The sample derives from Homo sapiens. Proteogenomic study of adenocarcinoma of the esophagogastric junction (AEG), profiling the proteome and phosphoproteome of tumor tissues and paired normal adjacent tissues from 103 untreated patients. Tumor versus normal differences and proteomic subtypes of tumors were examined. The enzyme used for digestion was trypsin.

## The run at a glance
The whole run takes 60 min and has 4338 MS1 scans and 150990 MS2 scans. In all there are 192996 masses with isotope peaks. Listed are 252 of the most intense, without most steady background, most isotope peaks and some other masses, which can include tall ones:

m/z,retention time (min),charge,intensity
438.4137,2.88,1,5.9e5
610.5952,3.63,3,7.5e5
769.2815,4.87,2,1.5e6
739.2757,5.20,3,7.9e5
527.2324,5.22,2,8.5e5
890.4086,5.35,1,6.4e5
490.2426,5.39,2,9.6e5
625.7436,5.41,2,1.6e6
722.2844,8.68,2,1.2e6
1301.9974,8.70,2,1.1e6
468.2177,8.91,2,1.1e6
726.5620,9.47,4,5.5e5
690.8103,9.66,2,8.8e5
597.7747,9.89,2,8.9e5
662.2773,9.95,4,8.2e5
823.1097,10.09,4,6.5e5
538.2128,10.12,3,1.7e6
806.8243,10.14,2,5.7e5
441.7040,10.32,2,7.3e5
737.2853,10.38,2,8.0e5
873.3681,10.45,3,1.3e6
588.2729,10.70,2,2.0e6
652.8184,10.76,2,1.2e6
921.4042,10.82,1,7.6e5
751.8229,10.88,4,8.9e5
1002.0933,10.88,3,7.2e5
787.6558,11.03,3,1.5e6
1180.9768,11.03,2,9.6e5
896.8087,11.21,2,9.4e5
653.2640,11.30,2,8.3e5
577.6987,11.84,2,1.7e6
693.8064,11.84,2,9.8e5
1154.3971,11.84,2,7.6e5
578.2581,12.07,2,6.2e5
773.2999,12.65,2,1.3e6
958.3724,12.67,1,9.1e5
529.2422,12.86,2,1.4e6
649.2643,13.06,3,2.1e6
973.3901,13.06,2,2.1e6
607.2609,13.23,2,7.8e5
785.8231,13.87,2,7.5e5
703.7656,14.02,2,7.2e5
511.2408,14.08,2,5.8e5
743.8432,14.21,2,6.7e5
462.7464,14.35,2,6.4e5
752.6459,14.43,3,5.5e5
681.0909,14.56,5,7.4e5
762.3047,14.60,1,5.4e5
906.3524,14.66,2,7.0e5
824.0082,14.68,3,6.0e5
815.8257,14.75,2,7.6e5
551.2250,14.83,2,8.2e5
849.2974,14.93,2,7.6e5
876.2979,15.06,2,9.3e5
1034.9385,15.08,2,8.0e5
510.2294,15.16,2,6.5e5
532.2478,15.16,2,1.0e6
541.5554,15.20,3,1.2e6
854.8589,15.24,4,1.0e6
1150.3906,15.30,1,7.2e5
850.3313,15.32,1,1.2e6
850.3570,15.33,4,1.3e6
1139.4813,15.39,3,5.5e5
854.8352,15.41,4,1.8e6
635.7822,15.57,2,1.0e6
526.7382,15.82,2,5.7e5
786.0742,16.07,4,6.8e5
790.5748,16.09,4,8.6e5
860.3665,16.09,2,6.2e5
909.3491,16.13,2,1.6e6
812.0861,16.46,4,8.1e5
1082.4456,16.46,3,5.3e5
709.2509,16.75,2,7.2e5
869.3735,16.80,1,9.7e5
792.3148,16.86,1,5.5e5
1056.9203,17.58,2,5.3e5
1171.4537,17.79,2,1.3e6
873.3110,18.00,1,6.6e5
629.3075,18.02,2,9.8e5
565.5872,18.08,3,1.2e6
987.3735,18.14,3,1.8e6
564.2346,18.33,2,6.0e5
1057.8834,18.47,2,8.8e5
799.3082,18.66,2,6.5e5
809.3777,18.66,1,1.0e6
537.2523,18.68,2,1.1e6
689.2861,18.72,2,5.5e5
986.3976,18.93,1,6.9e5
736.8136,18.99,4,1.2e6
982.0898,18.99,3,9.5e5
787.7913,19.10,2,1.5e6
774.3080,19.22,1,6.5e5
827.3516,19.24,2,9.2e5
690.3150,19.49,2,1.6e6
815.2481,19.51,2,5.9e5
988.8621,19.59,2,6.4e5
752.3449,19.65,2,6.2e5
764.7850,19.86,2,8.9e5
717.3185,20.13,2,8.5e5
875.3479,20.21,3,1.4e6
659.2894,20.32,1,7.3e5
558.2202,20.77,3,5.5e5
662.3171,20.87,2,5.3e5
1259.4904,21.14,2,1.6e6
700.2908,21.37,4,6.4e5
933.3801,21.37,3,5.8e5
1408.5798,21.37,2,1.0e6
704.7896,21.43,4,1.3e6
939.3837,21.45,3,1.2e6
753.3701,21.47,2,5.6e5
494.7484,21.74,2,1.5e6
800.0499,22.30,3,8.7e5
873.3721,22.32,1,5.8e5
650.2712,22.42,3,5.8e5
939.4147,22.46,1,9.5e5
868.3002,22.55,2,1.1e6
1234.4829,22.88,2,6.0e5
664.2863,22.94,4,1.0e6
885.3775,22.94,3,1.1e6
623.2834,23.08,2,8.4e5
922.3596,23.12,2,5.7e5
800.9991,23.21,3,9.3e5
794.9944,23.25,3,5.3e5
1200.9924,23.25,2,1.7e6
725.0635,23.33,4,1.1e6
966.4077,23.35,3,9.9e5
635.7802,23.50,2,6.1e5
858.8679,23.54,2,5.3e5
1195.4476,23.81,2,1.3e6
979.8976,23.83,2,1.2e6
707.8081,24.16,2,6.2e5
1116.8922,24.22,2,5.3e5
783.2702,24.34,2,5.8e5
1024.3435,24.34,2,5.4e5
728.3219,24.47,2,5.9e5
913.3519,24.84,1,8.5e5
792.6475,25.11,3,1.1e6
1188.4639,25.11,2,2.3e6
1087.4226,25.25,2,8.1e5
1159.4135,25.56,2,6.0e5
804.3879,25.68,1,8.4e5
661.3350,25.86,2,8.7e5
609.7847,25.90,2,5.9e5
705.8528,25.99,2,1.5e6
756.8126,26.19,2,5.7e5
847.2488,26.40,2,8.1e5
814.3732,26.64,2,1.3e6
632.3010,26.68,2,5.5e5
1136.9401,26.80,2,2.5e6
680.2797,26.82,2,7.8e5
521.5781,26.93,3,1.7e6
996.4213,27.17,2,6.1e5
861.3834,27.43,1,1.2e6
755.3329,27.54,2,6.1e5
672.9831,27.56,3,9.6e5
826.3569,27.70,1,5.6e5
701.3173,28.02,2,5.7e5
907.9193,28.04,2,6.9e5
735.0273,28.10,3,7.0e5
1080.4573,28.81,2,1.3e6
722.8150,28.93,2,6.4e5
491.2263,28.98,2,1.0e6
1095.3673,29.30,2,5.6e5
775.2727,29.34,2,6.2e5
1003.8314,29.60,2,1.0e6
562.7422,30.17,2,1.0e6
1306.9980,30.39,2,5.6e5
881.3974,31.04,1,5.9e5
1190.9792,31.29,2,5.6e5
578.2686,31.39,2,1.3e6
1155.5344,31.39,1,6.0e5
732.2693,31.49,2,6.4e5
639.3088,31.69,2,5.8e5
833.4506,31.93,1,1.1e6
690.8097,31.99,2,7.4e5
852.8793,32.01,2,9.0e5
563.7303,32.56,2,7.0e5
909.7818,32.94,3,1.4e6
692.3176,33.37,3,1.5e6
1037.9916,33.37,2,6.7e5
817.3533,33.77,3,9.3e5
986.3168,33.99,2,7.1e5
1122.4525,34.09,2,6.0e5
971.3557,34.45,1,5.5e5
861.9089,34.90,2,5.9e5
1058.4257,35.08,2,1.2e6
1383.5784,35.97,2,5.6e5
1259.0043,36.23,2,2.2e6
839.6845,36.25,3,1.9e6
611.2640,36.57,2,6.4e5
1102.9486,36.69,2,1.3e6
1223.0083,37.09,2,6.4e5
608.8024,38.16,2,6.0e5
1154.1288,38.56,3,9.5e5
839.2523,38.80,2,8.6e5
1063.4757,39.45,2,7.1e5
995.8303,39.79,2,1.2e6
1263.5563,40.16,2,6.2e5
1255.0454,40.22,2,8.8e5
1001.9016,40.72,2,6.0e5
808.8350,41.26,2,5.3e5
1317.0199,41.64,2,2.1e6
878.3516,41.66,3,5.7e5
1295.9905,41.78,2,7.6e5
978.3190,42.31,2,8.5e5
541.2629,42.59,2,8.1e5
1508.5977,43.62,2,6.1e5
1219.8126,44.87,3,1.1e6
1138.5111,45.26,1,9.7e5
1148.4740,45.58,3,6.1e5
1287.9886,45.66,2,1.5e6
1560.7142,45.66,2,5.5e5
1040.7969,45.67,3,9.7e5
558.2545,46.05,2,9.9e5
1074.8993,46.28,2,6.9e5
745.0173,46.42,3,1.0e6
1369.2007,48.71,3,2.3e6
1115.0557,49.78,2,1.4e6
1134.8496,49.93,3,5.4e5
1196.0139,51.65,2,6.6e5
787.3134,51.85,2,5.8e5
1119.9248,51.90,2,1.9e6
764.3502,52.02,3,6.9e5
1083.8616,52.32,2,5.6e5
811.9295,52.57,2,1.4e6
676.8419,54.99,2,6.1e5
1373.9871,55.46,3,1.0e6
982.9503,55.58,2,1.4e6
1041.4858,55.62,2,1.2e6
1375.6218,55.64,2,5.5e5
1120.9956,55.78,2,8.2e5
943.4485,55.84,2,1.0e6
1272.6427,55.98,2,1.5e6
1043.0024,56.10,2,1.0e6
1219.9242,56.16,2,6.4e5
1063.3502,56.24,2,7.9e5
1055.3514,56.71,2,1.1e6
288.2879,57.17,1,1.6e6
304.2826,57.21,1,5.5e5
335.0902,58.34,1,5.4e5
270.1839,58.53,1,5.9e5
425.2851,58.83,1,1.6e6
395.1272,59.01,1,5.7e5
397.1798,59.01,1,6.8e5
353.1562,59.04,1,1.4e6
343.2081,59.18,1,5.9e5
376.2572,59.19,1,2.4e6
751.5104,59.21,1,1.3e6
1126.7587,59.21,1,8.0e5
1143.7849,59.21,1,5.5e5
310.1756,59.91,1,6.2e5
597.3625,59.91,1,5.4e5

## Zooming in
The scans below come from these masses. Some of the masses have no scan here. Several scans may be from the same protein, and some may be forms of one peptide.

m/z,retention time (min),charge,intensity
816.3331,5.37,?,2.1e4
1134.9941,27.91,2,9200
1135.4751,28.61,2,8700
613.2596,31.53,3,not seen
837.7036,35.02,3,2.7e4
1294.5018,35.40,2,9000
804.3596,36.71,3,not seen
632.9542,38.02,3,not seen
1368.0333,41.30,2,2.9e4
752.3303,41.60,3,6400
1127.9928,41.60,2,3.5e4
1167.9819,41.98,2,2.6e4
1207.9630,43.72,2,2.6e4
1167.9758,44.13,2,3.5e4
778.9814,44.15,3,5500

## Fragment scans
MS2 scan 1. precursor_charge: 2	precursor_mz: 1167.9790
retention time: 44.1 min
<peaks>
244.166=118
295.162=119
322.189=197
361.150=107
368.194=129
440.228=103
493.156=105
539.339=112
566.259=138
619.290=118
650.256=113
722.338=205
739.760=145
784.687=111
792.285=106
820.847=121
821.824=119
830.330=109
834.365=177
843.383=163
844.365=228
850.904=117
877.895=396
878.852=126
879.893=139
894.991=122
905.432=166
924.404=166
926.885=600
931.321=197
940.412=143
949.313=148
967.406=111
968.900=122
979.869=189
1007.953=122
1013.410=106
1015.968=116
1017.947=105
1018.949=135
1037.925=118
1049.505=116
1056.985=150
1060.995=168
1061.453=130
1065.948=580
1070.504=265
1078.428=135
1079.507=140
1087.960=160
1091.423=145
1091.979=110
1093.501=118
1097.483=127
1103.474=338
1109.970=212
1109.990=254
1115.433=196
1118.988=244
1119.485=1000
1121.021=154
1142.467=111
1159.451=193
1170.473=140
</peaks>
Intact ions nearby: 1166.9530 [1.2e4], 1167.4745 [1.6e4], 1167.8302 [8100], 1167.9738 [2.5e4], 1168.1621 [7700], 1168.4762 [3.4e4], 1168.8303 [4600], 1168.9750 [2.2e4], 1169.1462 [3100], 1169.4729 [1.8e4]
Top hit: LSTT[Phospho]PSPTSS[Phospho]LHEDGVEDFR, probability 0.30; or LSTT[Phospho]PSPTS[Phospho]SLHEDGVEDFR, probability 0.20; or LSTT[Phospho]PS[Phospho]PTSSLHEDGVEDFR, probability 0.10; or LSTT[Phospho]PSPT[Phospho]SSLHEDGVEDFR, probability 0.10
Protein: TOX high mobility group box family member 4 (TOX4, O94842), if the peptide is right
Labelled peaks, assuming the first:
y2 322.189
y4 566.259
y6 722.338
y16-H3PO4++ 877.895
y16++ 926.885
y18-H3PO4++ 1018.949
y9 1103.474
precursor-H3PO4++ 1118.988
precursor-NH3++ 1159.451

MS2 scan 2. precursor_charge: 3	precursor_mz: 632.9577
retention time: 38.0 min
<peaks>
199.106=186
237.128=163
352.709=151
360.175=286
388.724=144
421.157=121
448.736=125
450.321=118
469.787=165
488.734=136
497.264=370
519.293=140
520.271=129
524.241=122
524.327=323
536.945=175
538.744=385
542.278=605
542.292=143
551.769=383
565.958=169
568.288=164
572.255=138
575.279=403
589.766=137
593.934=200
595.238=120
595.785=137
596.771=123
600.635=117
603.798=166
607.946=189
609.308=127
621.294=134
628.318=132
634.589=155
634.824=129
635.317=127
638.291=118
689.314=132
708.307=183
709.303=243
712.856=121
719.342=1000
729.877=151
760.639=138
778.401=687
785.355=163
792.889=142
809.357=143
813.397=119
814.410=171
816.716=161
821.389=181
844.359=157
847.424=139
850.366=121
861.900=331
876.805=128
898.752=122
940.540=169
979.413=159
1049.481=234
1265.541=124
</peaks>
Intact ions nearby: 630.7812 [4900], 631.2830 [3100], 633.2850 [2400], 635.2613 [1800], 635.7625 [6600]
Top hit: SSS[Phospho]PIRLPEMSGGQTNR, probability 0.90
Protein: 1-phosphatidylinositol 3-phosphate 5-kinase (PIKFYVE, Q9Y2I7)
Labelled peaks:
y7++ 360.175
b9++ 524.241
y10++ 538.744
b10++ 589.766
b6 708.307
y7 719.342
y13++ 729.877
y14++ 778.401
b7 821.389
y15++ 861.900
y9 979.413
b11 1265.541

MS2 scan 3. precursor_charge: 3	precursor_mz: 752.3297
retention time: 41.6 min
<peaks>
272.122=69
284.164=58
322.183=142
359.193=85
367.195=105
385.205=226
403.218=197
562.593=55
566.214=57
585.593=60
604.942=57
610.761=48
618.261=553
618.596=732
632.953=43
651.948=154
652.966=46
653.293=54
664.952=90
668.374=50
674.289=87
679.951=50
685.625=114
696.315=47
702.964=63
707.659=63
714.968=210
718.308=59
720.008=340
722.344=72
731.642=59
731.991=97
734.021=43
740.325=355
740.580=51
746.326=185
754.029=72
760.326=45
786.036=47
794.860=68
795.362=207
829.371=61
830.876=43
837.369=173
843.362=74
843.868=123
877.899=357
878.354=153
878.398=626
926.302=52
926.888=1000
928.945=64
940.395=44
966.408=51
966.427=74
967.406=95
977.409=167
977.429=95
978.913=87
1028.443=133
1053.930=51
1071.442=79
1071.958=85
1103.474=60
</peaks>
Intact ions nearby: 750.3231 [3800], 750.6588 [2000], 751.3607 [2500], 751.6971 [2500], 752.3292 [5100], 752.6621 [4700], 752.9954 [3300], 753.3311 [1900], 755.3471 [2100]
Top hit: LSTTPS[Phospho]PTSSLHEDGVEDFR, probability 0.85; or LSTTPSPTSS[Phospho]LHEDGVEDFR, probability 0.05
Protein: TOX high mobility group box family member 4 (TOX4, O94842)
Labelled peaks, assuming the first:
int(DGV) 272.122
b3-H2O 284.164
y2 322.183
b4-H2O 385.205
b4 403.218
y18+++ 685.625
y6 722.344
y13++ 746.326
y14++ 794.860
y15-H3PO4++ 829.371
y7 837.369
y16-H3PO4++ 877.899
y15++ 878.354
y16-H3PO4++ 13C 878.398
y16++ 926.888
y8 966.408
b18++ 967.406
y17++ 977.409
y19++ 1071.442
y9 1103.474

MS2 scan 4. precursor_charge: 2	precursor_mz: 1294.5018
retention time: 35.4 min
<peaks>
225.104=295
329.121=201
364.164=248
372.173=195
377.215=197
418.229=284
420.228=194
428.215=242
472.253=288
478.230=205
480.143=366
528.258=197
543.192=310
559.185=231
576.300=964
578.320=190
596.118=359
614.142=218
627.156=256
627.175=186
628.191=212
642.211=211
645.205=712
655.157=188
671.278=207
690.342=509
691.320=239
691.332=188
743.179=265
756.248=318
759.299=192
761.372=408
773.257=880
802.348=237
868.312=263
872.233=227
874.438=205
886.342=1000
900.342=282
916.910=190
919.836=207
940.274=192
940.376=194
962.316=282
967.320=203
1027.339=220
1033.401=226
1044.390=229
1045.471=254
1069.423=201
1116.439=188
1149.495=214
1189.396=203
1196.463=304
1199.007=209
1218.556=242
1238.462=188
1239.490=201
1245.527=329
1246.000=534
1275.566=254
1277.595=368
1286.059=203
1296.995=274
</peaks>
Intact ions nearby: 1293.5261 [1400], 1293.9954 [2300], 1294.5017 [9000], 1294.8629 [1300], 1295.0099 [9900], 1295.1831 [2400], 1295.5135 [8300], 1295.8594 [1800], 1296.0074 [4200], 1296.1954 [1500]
Top hit: DDS[Phospho]DTEQIAEEGDDNLANSASPSK, probability 0.70; or DDSDT[Phospho]EQIAEEGDDNLANSASPSK, probability 0.20
Protein: 1-phosphatidylinositol 3-phosphate 5-kinase (PIKFYVE, Q9Y2I7)
Labelled peaks, assuming the first:
y4 418.229
y6 576.300
b5-H2O 596.118
b5 614.142
b6-H3PO4 645.205
y7 690.342
b6 743.179
y8 761.372
b7-H3PO4 773.257
b8-H3PO4 886.342
y12 1218.556
precursor-H3PO4++ 1245.527
y13 1275.566

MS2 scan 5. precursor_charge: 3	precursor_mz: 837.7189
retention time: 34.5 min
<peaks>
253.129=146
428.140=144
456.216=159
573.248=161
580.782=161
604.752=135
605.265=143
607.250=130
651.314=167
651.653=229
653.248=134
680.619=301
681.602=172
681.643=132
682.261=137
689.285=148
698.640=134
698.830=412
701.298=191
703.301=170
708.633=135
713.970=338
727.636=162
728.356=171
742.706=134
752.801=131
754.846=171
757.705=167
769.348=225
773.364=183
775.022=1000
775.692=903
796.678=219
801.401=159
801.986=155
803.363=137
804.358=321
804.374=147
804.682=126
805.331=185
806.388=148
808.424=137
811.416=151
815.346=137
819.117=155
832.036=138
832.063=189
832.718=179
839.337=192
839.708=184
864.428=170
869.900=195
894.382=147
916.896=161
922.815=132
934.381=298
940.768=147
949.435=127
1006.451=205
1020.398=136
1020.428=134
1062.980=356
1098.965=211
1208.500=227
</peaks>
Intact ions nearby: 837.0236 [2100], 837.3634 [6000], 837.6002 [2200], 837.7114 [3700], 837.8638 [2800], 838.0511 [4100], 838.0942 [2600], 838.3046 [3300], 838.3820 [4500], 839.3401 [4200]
Top hit: TSPTLDSANDLPRSPTS[Phospho]PSHLTH, probability 0.15; or TSPTLDSANDLPRSPTSPS[Phospho]HLTH, probability 0.10; or TSPTLDSANDLPRS[Phospho]PTSPSHLTH, probability 0.05
Protein: 1-phosphatidylinositol 3-phosphate 5-kinase (PIKFYVE, Q9Y2I7), if the peptide is right
Labelled peaks, assuming the first:
y12++ 698.830
b14++ 728.356
b8 773.364
y14-NH3++ 804.358
precursor-NH3+++ 832.036
y15++ 869.900
y18++ 1006.451
y19++ 1062.980

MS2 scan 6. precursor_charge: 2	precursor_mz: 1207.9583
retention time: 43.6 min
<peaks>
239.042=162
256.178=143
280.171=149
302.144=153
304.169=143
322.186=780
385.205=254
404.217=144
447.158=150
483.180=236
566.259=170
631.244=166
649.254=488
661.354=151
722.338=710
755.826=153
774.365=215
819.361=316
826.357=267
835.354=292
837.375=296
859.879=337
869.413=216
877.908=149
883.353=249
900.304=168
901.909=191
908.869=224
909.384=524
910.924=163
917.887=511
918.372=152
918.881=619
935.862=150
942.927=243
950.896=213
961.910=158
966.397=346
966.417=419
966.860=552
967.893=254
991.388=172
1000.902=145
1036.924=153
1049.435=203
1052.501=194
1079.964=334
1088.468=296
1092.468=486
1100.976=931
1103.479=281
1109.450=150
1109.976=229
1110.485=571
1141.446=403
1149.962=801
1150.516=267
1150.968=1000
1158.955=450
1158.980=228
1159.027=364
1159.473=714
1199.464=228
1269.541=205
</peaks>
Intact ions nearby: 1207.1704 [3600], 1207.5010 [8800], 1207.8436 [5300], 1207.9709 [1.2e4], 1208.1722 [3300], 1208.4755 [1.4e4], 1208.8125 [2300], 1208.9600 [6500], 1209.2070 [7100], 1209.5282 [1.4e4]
Top hit: LSTT[Phospho]PS[Phospho]PTSS[Phospho]LHEDGVEDFR, probability 0.35; or LS[Phospho]TTPS[Phospho]PTSS[Phospho]LHEDGVEDFR, probability 0.15; or LSTT[Phospho]PS[Phospho]PTS[Phospho]SLHEDGVEDFR, probability 0.10; or LSTT[Phospho]PSPTS[Phospho]S[Phospho]LHEDGVEDFR, probability 0.05
Protein: TOX high mobility group box family member 4 (TOX4, O94842), if the peptide is right
Labelled peaks, assuming the first:
y2 322.186
b4-H3PO4 385.205
b4 483.180
y4 566.259
b6-H3PO4 649.254
y6 722.338
y7-H2O 819.361
y7 837.375
y16-H3PO4++ 917.887
y8 966.417
y16++ 966.860
y9 1103.479
precursor-H3PO4++ 1158.980
precursor-NH3++ 1199.464

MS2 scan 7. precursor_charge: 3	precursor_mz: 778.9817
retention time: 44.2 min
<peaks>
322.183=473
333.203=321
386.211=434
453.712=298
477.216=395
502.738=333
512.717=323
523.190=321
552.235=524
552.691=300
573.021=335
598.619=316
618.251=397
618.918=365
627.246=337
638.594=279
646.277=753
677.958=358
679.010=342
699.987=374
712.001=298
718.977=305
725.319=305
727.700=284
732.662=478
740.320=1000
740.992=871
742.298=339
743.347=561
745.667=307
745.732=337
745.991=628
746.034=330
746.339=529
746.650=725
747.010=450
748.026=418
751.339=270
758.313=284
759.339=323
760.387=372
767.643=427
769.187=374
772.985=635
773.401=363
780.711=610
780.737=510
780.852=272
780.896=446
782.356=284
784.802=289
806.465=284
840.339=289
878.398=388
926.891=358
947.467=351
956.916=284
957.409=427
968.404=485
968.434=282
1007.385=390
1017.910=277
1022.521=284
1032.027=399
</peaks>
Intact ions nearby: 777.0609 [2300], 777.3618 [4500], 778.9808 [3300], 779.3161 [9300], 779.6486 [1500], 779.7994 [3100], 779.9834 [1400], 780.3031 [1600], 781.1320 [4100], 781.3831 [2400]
Top hit: LSTT[Phospho]PS[Phospho]PTSSLHEDGVEDFR, probability 0.40; or LS[Phospho]TTPS[Phospho]PTSSLHEDGVEDFR, probability 0.05; or LSTT[Phospho]PSPTS[Phospho]SLHEDGVEDFR, probability 0.05; or LSTT[Phospho]PSPTSS[Phospho]LHEDGVEDFR, probability 0.05
Protein: TOX high mobility group box family member 4 (TOX4, O94842), if the peptide is right
Labelled peaks, assuming the first:
y2 322.183
y9++ 552.235
y13++ 746.339
b14-H3PO4++ 758.313
precursor-H2O+++ 772.985
y16++ 926.891
y17-H3PO4++ 968.404
b18++ 1007.385

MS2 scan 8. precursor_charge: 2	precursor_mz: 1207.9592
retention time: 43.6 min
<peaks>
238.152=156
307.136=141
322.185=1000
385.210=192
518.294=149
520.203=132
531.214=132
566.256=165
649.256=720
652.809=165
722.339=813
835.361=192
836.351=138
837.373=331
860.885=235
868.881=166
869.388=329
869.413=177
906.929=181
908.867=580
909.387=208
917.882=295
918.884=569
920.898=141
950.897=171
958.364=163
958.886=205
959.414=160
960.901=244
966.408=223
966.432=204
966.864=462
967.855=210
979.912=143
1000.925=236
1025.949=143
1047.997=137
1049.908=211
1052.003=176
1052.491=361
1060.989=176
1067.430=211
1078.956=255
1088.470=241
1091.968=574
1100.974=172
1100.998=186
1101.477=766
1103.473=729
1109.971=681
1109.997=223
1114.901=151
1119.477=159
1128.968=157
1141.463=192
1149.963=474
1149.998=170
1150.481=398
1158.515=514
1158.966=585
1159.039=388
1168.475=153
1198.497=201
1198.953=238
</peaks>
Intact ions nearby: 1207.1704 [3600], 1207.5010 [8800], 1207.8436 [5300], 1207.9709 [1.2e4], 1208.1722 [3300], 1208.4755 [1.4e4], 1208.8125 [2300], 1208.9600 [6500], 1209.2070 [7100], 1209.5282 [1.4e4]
Top hit: LSTT[Phospho]PS[Phospho]PTSS[Phospho]LHEDGVEDFR, probability 0.25; or LS[Phospho]TTPS[Phospho]PTSS[Phospho]LHEDGVEDFR, probability 0.15; or LSTT[Phospho]PS[Phospho]PTS[Phospho]SLHEDGVEDFR, probability 0.10; or LSTT[Phospho]PS[Phospho]PT[Phospho]SSLHEDGVEDFR, probability 0.05
Protein: TOX high mobility group box family member 4 (TOX4, O94842), if the peptide is right
Labelled peaks, assuming the first:
y2 322.185
b4-H3PO4 385.210
y4 566.256
b6-H3PO4 649.256
y6 722.339
y7 837.373
y16-H3PO4++ 917.882
y16-NH3++ 958.364
y8 966.408
y16++ 966.864
y9 1103.473
precursor-H3PO4++ 1158.966
precursor-H2O++ 1198.953

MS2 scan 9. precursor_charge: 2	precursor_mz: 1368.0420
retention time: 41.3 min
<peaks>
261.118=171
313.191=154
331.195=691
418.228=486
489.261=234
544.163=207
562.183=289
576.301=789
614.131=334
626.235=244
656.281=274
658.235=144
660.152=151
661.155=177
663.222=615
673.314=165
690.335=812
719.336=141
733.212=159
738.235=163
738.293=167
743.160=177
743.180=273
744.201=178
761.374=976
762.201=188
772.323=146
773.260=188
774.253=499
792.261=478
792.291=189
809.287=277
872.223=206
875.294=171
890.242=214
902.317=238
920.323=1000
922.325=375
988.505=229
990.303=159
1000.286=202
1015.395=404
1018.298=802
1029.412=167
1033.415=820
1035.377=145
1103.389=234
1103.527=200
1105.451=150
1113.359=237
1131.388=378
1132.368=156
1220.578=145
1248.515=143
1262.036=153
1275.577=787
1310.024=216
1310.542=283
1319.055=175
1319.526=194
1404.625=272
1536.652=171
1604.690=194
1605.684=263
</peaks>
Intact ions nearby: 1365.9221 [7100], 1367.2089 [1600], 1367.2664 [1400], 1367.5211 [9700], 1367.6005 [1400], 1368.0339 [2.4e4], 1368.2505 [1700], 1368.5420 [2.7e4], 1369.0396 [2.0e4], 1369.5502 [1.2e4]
Top hit: FDDS[Phospho]DTEQIAEEGDDNLANSASPSK, probability 0.90; or FDDSDT[Phospho]EQIAEEGDDNLANSASPSK, probability 0.05
Protein: 1-phosphatidylinositol 3-phosphate 5-kinase (PIKFYVE, Q9Y2I7)
Labelled peaks, assuming the first:
y3-H2O 313.191
y3 331.195
y4 418.228
y5 489.261
b5-H3PO4 562.183
y6 576.301
b5 660.152
b6-H3PO4 663.222
y7-NH3 673.314
y7 690.335
b6-H2O 743.180
y8 761.374
b7-H3PO4 792.261
b7-H2O 872.223
b7 890.242
b8-H3PO4 920.323
y10 988.505
a8 990.303
b8-H2O 1000.286
b8 1018.298
b9-H3PO4 1033.415
a9 1103.389
y11 1103.527
b9-H2O 1113.359
b9 1131.388
y13 1275.577
precursor-H3PO4++ 1319.055
y14 1404.625
y16 1604.690
y16 13C 1605.684

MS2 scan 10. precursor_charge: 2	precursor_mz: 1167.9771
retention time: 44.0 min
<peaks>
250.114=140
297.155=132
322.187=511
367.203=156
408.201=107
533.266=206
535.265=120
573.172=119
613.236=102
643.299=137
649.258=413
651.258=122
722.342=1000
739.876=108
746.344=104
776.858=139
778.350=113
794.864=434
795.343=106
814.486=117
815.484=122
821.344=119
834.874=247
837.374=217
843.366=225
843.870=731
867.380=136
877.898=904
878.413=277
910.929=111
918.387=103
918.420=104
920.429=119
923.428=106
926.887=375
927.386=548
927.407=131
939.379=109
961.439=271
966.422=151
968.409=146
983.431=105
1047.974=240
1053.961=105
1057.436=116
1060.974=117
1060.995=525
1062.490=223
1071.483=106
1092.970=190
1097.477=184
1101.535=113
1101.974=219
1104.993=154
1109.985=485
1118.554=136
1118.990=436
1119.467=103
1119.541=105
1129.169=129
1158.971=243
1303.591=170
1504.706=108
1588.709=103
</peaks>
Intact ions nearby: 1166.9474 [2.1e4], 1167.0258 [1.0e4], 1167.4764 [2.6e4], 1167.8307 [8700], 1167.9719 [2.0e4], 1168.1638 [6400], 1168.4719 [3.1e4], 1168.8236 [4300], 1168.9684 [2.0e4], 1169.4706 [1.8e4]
Against scan 3, the neutral mass is about 79.97 Da heavier. Recurring here: scan 3's y2, y6, y7, y8, y13++, y14++ and y16++.
Top hit: LSTT[Phospho]PS[Phospho]PTSSLHEDGVEDFR, probability 0.85
Protein: TOX high mobility group box family member 4 (TOX4, O94842)
Labelled peaks:
y2 322.187
y11-H2O++ 643.299
b6-H3PO4 649.258
y6 722.342
y13++ 746.344
y14++ 794.864
y7 837.374
y16-H3PO4++ 877.898
y16-NH3++ 918.387
y16++ 926.887
y16++ 13C 927.386
y8 966.422
y17-H3PO4++ 968.409
precursor-H3PO4++ 1118.990
precursor-H2O++ 1158.971
y11 1303.591
y14 1588.709

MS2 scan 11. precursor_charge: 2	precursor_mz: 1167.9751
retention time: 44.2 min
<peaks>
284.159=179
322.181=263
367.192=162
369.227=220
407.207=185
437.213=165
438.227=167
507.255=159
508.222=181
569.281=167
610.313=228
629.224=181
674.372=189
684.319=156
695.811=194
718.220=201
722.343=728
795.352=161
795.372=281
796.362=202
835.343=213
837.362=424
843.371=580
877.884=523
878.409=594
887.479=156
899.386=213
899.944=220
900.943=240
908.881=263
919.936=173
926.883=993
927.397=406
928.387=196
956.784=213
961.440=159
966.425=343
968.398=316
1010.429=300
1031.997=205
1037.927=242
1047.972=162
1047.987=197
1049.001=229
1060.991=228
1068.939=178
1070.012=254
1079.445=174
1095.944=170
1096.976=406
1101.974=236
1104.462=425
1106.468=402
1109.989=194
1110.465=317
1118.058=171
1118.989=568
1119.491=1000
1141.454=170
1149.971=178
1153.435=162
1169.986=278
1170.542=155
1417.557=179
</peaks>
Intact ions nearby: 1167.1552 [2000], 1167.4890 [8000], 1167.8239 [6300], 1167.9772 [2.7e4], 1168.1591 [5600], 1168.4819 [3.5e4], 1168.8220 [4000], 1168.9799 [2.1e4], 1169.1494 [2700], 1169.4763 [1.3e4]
Top hit: LSTT[Phospho]PSPTSS[Phospho]LHEDGVEDFR, probability 0.35; or LSTT[Phospho]PSPT[Phospho]SSLHEDGVEDFR, probability 0.25; or LSTT[Phospho]PSPTS[Phospho]SLHEDGVEDFR, probability 0.10
Protein: TOX high mobility group box family member 4 (TOX4, O94842), if the peptide is right
Labelled peaks, assuming the first:
b3-H2O 284.159
y2 322.181
y3 437.213
b6-H3PO4 569.281
y6 722.343
y7 837.362
y16-H3PO4++ 877.884
y16++ 926.883
y8 966.425
y17-H3PO4++ 968.398
precursor-H3PO4++ 1118.989
precursor-H3PO4++ 13C 1119.491

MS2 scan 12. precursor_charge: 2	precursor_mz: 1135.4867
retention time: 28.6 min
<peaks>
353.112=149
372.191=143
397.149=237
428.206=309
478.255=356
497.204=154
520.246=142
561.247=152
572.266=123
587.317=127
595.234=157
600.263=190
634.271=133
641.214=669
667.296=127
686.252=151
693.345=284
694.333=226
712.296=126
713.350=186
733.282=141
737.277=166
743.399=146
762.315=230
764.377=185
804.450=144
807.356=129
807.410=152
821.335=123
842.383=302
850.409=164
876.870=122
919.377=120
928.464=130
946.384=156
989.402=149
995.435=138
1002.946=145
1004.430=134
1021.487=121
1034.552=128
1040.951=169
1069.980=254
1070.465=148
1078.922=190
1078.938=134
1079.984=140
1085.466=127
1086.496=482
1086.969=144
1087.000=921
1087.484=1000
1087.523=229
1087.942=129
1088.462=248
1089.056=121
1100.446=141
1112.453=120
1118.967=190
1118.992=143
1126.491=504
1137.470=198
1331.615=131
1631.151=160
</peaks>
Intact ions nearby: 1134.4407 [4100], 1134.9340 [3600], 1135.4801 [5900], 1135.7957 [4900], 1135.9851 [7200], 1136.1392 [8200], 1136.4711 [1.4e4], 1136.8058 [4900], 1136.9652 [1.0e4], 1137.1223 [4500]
Top hit: TKS[Phospho]EN[Deamidated]GLEFTSSGSANTETTK, probability 0.60
Protein: Non-selective voltage-gated ion channel VDAC1 (VDAC1, P21796), if the peptide is right
Labelled peaks:
b3 397.149
b4-H3PO4 428.206
y4 478.255
b6-H3PO4 600.263
b5 641.214
y6 693.345
b7-H3PO4 713.350
y7 764.377
b8-H3PO4 842.383
precursor-H3PO4++ 1086.496
precursor-H3PO4++ 13C 1087.000
precursor-H2O++ 1126.491

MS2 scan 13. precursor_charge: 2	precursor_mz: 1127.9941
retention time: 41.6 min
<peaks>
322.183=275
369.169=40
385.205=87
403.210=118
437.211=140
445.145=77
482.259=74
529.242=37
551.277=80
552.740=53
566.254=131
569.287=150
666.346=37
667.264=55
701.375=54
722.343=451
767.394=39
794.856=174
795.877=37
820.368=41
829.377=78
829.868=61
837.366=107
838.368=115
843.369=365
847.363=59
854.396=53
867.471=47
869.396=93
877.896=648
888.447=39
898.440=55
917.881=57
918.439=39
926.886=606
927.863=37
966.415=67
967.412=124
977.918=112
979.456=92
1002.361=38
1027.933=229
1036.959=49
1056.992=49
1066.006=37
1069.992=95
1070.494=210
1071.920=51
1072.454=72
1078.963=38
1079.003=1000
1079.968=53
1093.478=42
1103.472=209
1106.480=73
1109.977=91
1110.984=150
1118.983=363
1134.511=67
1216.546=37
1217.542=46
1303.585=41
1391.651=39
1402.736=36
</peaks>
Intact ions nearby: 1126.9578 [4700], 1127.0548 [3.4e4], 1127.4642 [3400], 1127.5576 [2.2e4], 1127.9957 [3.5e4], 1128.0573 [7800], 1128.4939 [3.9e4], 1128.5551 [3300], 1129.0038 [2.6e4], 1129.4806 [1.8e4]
The same neutral mass as scan 3, at another charge and at about the same time. Shared peaks include scan 3's b18++, y2, y6, y7, y8, y9, y14++ and y16++.
Top hit: LSTTPS[Phospho]PTSSLHEDGVEDFR, probability 0.99
Protein: TOX high mobility group box family member 4 (TOX4, O94842)
Labelled peaks:
y2 322.183
b4-H2O 385.205
b4 403.210
y3 437.211
b5-H2O 482.259
y4 566.254
b6-H3PO4 569.287
b7-H3PO4 666.346
b6 667.264
y6 722.343
b8-H3PO4 767.394
y14++ 794.856
y15-H3PO4++ 829.377
y7 837.366
y7 13C 838.368
b8-H2O 847.363
y16-H3PO4++ 877.896
y16-H2O++ 917.881
y16++ 926.886
y8 966.415
b18++ 967.412
y18++ 1027.933
precursor-H3PO4++ 1079.003
y9 1103.472
precursor-H2O++ 1118.983
b11-H2O 1134.511
y10 1216.546
y10 13C 1217.542
y11 1303.585

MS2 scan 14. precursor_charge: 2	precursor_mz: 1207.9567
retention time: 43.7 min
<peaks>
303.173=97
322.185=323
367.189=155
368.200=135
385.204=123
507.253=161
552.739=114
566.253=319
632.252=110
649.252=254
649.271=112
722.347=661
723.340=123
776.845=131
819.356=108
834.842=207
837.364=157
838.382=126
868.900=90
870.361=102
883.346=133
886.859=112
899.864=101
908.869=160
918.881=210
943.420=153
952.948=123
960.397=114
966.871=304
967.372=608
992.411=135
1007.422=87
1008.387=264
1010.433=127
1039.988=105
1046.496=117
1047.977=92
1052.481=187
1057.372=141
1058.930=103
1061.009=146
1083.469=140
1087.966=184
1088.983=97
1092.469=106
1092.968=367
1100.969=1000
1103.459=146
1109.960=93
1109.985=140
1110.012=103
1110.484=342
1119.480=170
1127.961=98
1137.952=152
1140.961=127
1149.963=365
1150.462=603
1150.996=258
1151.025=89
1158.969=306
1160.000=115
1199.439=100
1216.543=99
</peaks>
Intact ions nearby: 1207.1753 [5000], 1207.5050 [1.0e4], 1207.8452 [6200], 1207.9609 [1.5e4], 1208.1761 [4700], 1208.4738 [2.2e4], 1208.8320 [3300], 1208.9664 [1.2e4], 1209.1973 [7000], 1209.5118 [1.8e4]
Top hit: LSTT[Phospho]PS[Phospho]PTSS[Phospho]LHEDGVEDFR, probability 0.40; or LSTT[Phospho]PS[Phospho]PTS[Phospho]SLHEDGVEDFR, probability 0.20; or LSTT[Phospho]PS[Phospho]PT[Phospho]SSLHEDGVEDFR, probability 0.15
Protein: TOX high mobility group box family member 4 (TOX4, O94842), if the peptide is right
Labelled peaks, assuming the first:
y2 322.185
b4-H3PO4 385.204
y4 566.253
b6-H3PO4 649.252
y6 722.347
y7-H2O 819.356
y14++ 834.842
y7 837.364
y16++ 966.871
y16++ 13C 967.372
y17-H3PO4++ 1008.387
y17++ 1057.372
y18-H3PO4++ 1058.930
y9 1103.459
precursor-H3PO4++ 1158.969
precursor-NH3++ 1199.439
y10 1216.543

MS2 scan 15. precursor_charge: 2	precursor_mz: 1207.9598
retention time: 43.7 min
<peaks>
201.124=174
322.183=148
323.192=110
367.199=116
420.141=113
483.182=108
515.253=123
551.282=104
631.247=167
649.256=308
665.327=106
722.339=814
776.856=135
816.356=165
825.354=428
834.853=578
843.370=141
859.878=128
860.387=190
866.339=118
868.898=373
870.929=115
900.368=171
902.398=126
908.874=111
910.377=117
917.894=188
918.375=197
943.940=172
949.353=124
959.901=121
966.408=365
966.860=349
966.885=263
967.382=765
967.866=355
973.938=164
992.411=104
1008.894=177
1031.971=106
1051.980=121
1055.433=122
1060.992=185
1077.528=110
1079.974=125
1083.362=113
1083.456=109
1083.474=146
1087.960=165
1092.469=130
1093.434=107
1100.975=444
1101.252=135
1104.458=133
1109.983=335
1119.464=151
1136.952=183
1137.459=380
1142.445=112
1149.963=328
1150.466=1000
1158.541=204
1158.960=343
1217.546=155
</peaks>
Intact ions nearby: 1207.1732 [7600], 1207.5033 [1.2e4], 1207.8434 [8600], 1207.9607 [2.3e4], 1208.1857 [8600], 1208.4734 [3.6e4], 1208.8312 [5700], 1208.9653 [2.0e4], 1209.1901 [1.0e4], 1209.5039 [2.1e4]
Top hit: LSTT[Phospho]PS[Phospho]PTSS[Phospho]LHEDGVEDFR, probability 0.15; or LST[Phospho]TPS[Phospho]PTSS[Phospho]LHEDGVEDFR, probability 0.10; or LS[Phospho]TTPS[Phospho]PTSS[Phospho]LHEDGVEDFR, probability 0.05; or LSTT[Phospho]PS[Phospho]PTS[Phospho]SLHEDGVEDFR, probability 0.05
Protein: TOX high mobility group box family member 4 (TOX4, O94842), if the peptide is right
Labelled peaks, assuming the first:
b2 201.124
y2 322.183
b4 483.182
b6-H3PO4 649.256
y5 665.327
y6 722.339
y14++ 834.853
y16-H3PO4++ 917.894
y8 966.408
y16++ 966.885
precursor-H3PO4++ 1158.960

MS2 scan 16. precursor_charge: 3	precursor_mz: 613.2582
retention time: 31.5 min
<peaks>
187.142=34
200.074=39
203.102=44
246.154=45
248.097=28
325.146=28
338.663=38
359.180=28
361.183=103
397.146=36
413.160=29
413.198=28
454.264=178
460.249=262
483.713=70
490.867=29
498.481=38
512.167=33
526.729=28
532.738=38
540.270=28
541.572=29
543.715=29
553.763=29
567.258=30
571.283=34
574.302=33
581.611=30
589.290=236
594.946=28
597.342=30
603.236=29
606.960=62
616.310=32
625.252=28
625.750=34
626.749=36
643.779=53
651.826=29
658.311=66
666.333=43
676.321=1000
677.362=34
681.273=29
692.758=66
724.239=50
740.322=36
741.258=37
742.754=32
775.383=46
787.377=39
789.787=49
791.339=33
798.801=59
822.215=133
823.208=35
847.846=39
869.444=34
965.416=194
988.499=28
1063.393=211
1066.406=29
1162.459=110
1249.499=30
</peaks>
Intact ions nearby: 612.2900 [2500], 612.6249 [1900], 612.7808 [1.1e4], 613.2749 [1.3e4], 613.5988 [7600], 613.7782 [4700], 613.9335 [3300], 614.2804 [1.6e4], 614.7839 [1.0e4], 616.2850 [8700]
Top hit: KIPDPDS[Phospho]DDVSEVDAR, probability 0.99
Protein: SWI/SNF-related matrix-associated actin-dependent regulator of chromatin subfamily A member 4 (SMARCA4, P51532)
Labelled peaks:
y2 246.154
y6++ 338.663
y3 361.183
b4 454.264
y4 460.249
b10-H3PO4++ 532.738
y5-H2O 571.283
y5 589.290
b11++ 625.252
b11++ 13C 625.750
y12-H3PO4++ 643.779
y6-H2O 658.311
b6 666.333
y6 676.321
y12++ 692.758
y7 775.383
y14-H2O++ 789.787
y14++ 798.801
b9-H3PO4 965.416
b9 1063.393
b10 1162.459
b11 1249.499

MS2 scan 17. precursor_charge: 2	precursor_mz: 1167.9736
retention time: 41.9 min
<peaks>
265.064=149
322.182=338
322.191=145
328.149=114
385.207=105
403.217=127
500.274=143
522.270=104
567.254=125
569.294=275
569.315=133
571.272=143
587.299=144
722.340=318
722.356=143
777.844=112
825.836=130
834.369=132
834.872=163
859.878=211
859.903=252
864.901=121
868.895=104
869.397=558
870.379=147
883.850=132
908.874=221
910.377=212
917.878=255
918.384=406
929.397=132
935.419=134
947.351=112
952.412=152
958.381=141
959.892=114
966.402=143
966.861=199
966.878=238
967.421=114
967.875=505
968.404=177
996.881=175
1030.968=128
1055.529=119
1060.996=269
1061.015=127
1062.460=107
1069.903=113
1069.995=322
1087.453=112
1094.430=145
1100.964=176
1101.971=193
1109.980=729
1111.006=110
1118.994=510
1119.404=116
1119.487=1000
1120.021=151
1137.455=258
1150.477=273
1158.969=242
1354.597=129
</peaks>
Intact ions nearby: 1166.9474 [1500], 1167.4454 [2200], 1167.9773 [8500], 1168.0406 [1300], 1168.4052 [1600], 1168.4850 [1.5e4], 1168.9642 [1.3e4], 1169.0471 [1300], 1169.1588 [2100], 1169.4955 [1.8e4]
Top hit: LSTTPSPTS[Phospho]S[Phospho]LHEDGVEDFR, probability 0.35; or LSTTPSPT[Phospho]SS[Phospho]LHEDGVEDFR, probability 0.20; or LSTTPS[Phospho]PTSS[Phospho]LHEDGVEDFR, probability 0.20; or LSTTPSPT[Phospho]S[Phospho]SLHEDGVEDFR, probability 0.10
Protein: TOX high mobility group box family member 4 (TOX4, O94842)
Labelled peaks, assuming the first:
y2 322.191
b4-H2O 385.207
b4 403.217
b5 500.274
b6-H2O 569.294
b6 587.299
y6 722.340
y14-H3PO4++ 825.836
y16-H3PO4++ 917.878
y16-H3PO4++ 13C 918.384
b9 952.412
y8 966.402
y16++ 966.878
y17-H3PO4++ 968.404
y19-H3PO4++ 1062.460
precursor-H3PO4++ 1118.994
b10 1119.404
precursor-H3PO4++ 13C 1119.487
precursor-H2O++ 1158.969

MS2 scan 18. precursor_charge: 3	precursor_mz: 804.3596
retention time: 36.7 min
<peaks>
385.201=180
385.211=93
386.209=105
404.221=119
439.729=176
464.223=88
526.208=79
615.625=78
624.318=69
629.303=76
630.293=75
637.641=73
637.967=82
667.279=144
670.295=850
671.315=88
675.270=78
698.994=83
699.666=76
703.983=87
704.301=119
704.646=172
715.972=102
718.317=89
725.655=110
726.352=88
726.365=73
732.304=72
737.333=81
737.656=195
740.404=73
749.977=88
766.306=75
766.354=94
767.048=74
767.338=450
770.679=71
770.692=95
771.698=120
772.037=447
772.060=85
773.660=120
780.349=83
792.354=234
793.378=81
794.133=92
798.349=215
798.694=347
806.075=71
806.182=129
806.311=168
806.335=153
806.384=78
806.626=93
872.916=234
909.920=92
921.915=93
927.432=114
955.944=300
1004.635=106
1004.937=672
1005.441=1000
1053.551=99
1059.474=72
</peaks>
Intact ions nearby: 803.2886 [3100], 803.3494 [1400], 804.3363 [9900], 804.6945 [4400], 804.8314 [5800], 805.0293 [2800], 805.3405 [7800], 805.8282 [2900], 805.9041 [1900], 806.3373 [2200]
Against scan 13, this peptide measures about 156.08 Da heavier. Shared peaks include scan 13's b6. Shifted by that mass, divided by the ion's charge: scan 13's y14++ to 872.916 (y15++ here), y16++ to 1004.937 (y17++ here).
Top hit: LSTTPS[Phospho]PTSSLHEDGVEDFRR, probability 0.55
Protein: TOX high mobility group box family member 4 (TOX4, O94842), if the peptide is right
Labelled peaks:
b4-H2O 385.211
y7++ 439.729
y10++ 630.293
b6 667.279
y18+++ 703.983
b14++ 767.338
precursor-H3PO4+++ 771.698
precursor-H2O+++ 798.349
precursor-NH3+++ 798.694
y15++ 872.916
y17-H3PO4++ 955.944
y17++ 1004.937
y17++ 13C 1005.441

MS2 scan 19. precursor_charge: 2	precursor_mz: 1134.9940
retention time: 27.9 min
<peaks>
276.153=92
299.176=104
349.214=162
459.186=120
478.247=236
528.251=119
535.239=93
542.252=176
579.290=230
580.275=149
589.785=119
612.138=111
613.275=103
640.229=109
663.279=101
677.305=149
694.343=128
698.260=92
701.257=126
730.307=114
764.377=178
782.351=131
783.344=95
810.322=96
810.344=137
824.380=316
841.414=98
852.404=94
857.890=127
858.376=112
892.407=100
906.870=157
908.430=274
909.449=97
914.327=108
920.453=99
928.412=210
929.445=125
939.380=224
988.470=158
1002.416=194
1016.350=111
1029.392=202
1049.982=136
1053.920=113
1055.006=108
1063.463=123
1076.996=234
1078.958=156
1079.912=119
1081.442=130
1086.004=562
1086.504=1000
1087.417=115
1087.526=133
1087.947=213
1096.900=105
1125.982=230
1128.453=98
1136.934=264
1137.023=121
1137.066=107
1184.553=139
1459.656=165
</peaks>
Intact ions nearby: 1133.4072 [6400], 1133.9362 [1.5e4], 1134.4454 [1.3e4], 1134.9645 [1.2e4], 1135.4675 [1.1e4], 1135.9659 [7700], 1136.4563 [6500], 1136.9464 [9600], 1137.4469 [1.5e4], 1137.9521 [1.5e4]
Top hit: TKS[Phospho]ENGLEFTSSGSANTETTK, probability 0.70; or T[Phospho]KSENGLEFTSSGSANTETTK, probability 0.30
Protein: Non-selective voltage-gated ion channel VDAC1 (VDAC1, P21796)
Labelled peaks, assuming the first:
b3-H3PO4 299.176
y3 349.214
y4 478.247
b5-H3PO4 542.252
y5 579.290
b5 640.229
y7 764.377
b7 810.344
b8-H3PO4 841.414
y9 908.430
y18-NH3++ 928.412
b8 939.380
b9-H3PO4 988.470
b19-H2O++ 1002.416
precursor-H3PO4++ 1086.004
precursor-H3PO4++ 13C 1086.504
precursor-H2O++ 1125.982
y14 1459.656

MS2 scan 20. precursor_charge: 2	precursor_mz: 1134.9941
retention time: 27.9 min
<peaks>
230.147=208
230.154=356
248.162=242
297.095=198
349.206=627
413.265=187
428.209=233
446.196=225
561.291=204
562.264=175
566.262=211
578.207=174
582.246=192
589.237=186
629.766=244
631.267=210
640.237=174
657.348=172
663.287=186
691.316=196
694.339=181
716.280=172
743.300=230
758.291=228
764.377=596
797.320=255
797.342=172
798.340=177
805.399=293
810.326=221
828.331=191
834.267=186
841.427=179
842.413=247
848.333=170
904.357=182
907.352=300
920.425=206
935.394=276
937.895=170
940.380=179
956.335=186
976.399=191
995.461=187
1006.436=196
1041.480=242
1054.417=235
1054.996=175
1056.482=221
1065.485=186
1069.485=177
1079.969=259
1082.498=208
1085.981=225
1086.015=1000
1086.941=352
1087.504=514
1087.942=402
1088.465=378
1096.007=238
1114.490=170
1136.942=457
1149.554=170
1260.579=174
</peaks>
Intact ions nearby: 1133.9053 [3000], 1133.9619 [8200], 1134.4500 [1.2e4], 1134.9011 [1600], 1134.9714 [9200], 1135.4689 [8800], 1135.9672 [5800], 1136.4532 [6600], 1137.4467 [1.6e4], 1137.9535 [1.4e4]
Top hit: TKS[Phospho]ENGLEFTSSGSANTETTK, probability 0.65; or T[Phospho]KSENGLEFTSSGSANTETTK, probability 0.20
Protein: Non-selective voltage-gated ion channel VDAC1 (VDAC1, P21796)
Labelled peaks, assuming the first:
b2 230.147
y2 248.162
y3 349.206
b4-H3PO4 428.209
y5-H2O 561.291
y5-NH3 562.264
b5 640.237
y7 764.377
b7 810.326
y10 995.461
y11-NH3 1065.485
y11 1082.498
precursor-H3PO4++ 1086.015

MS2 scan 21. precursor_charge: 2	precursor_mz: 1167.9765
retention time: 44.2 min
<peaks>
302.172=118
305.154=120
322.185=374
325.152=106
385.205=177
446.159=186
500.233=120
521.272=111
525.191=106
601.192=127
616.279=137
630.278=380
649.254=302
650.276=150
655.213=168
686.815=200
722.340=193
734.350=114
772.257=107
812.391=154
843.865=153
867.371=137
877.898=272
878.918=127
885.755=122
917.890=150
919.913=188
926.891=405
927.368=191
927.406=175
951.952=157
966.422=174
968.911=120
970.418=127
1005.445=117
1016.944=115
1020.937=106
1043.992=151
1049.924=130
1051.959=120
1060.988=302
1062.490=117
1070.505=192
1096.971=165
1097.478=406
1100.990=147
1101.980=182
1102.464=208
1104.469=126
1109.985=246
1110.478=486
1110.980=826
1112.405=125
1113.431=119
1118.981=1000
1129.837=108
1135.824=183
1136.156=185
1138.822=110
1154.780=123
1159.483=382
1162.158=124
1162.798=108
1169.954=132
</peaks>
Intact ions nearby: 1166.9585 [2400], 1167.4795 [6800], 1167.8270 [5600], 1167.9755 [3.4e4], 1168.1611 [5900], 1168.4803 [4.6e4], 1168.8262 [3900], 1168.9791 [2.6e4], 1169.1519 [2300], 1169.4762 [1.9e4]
The same precursor as scan 10 and at about the same time. A modification may sit on another residue here, which would move the fragments between the two sites. The peaks in common include that scan's y2, y6, y8 and y16++.
Top hit: LSTT[Phospho]PSPTSS[Phospho]LHEDGVEDFR, probability 0.50; or LSTT[Phospho]PSPTS[Phospho]SLHEDGVEDFR, probability 0.15; or LSTT[Phospho]PS[Phospho]PTSSLHEDGVEDFR, probability 0.15
Protein: TOX high mobility group box family member 4 (TOX4, O94842), if the peptide is right
Labelled peaks, assuming the first:
b3 302.172
y2 322.185
b4-H3PO4 385.205
b6-H2O 649.254
y12-H3PO4++ 686.815
y6 722.340
y16-H3PO4++ 877.898
y16-H2O++ 917.890
y16++ 926.891
y8 966.422
precursor-H3PO4++ 1118.981
precursor-NH3++ 1159.483

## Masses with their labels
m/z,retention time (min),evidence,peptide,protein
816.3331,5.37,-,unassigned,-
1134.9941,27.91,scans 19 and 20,TKS[Phospho]ENGLEFTSSGSANTETTK (site uncertain),VDAC1
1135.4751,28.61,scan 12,TKS[Phospho]EN[Deamidated]GLEFTSSGSANTETTK (uncertain),"VDAC1, if the peptide is right"
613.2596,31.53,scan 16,KIPDPDS[Phospho]DDVSEVDAR,SMARCA4
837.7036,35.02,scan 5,TSPTLDSANDLPRSPTS[Phospho]PSHLTH (only a guess),"PIKFYVE, if the peptide is right"
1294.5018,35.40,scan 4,DDS[Phospho]DTEQIAEEGDDNLANSASPSK (site uncertain),PIKFYVE
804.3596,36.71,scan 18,LSTTPS[Phospho]PTSSLHEDGVEDFRR (uncertain),"TOX4, if the peptide is right"
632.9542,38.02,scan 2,SSS[Phospho]PIRLPEMSGGQTNR,PIKFYVE
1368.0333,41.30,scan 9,FDDS[Phospho]DTEQIAEEGDDNLANSASPSK (site uncertain),PIKFYVE
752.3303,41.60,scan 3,LSTTPS[Phospho]PTSSLHEDGVEDFR (site uncertain),TOX4
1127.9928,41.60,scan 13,LSTTPS[Phospho]PTSSLHEDGVEDFR,TOX4
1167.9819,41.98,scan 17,LSTTPSPTS[Phospho]S[Phospho]LHEDGVEDFR (site uncertain),TOX4
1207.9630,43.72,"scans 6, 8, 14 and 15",LSTT[Phospho]PS[Phospho]PTSS[Phospho]LHEDGVEDFR (only a guess),"TOX4, if the peptide is right"
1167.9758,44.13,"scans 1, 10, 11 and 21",LSTT[Phospho]PS[Phospho]PTSSLHEDGVEDFR,TOX4
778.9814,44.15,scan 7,LSTT[Phospho]PS[Phospho]PTSSLHEDGVEDFR (only a guess),"TOX4, if the peptide is right"

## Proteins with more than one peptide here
- Scans 2, 4 and 9: 3 peptides of 1-phosphatidylinositol 3-phosphate 5-kinase (PIKFYVE, Q9Y2I7). These scans cover residues 472-496 and 1712-1728 of its 2098 residues. Scan 5 may belong here too.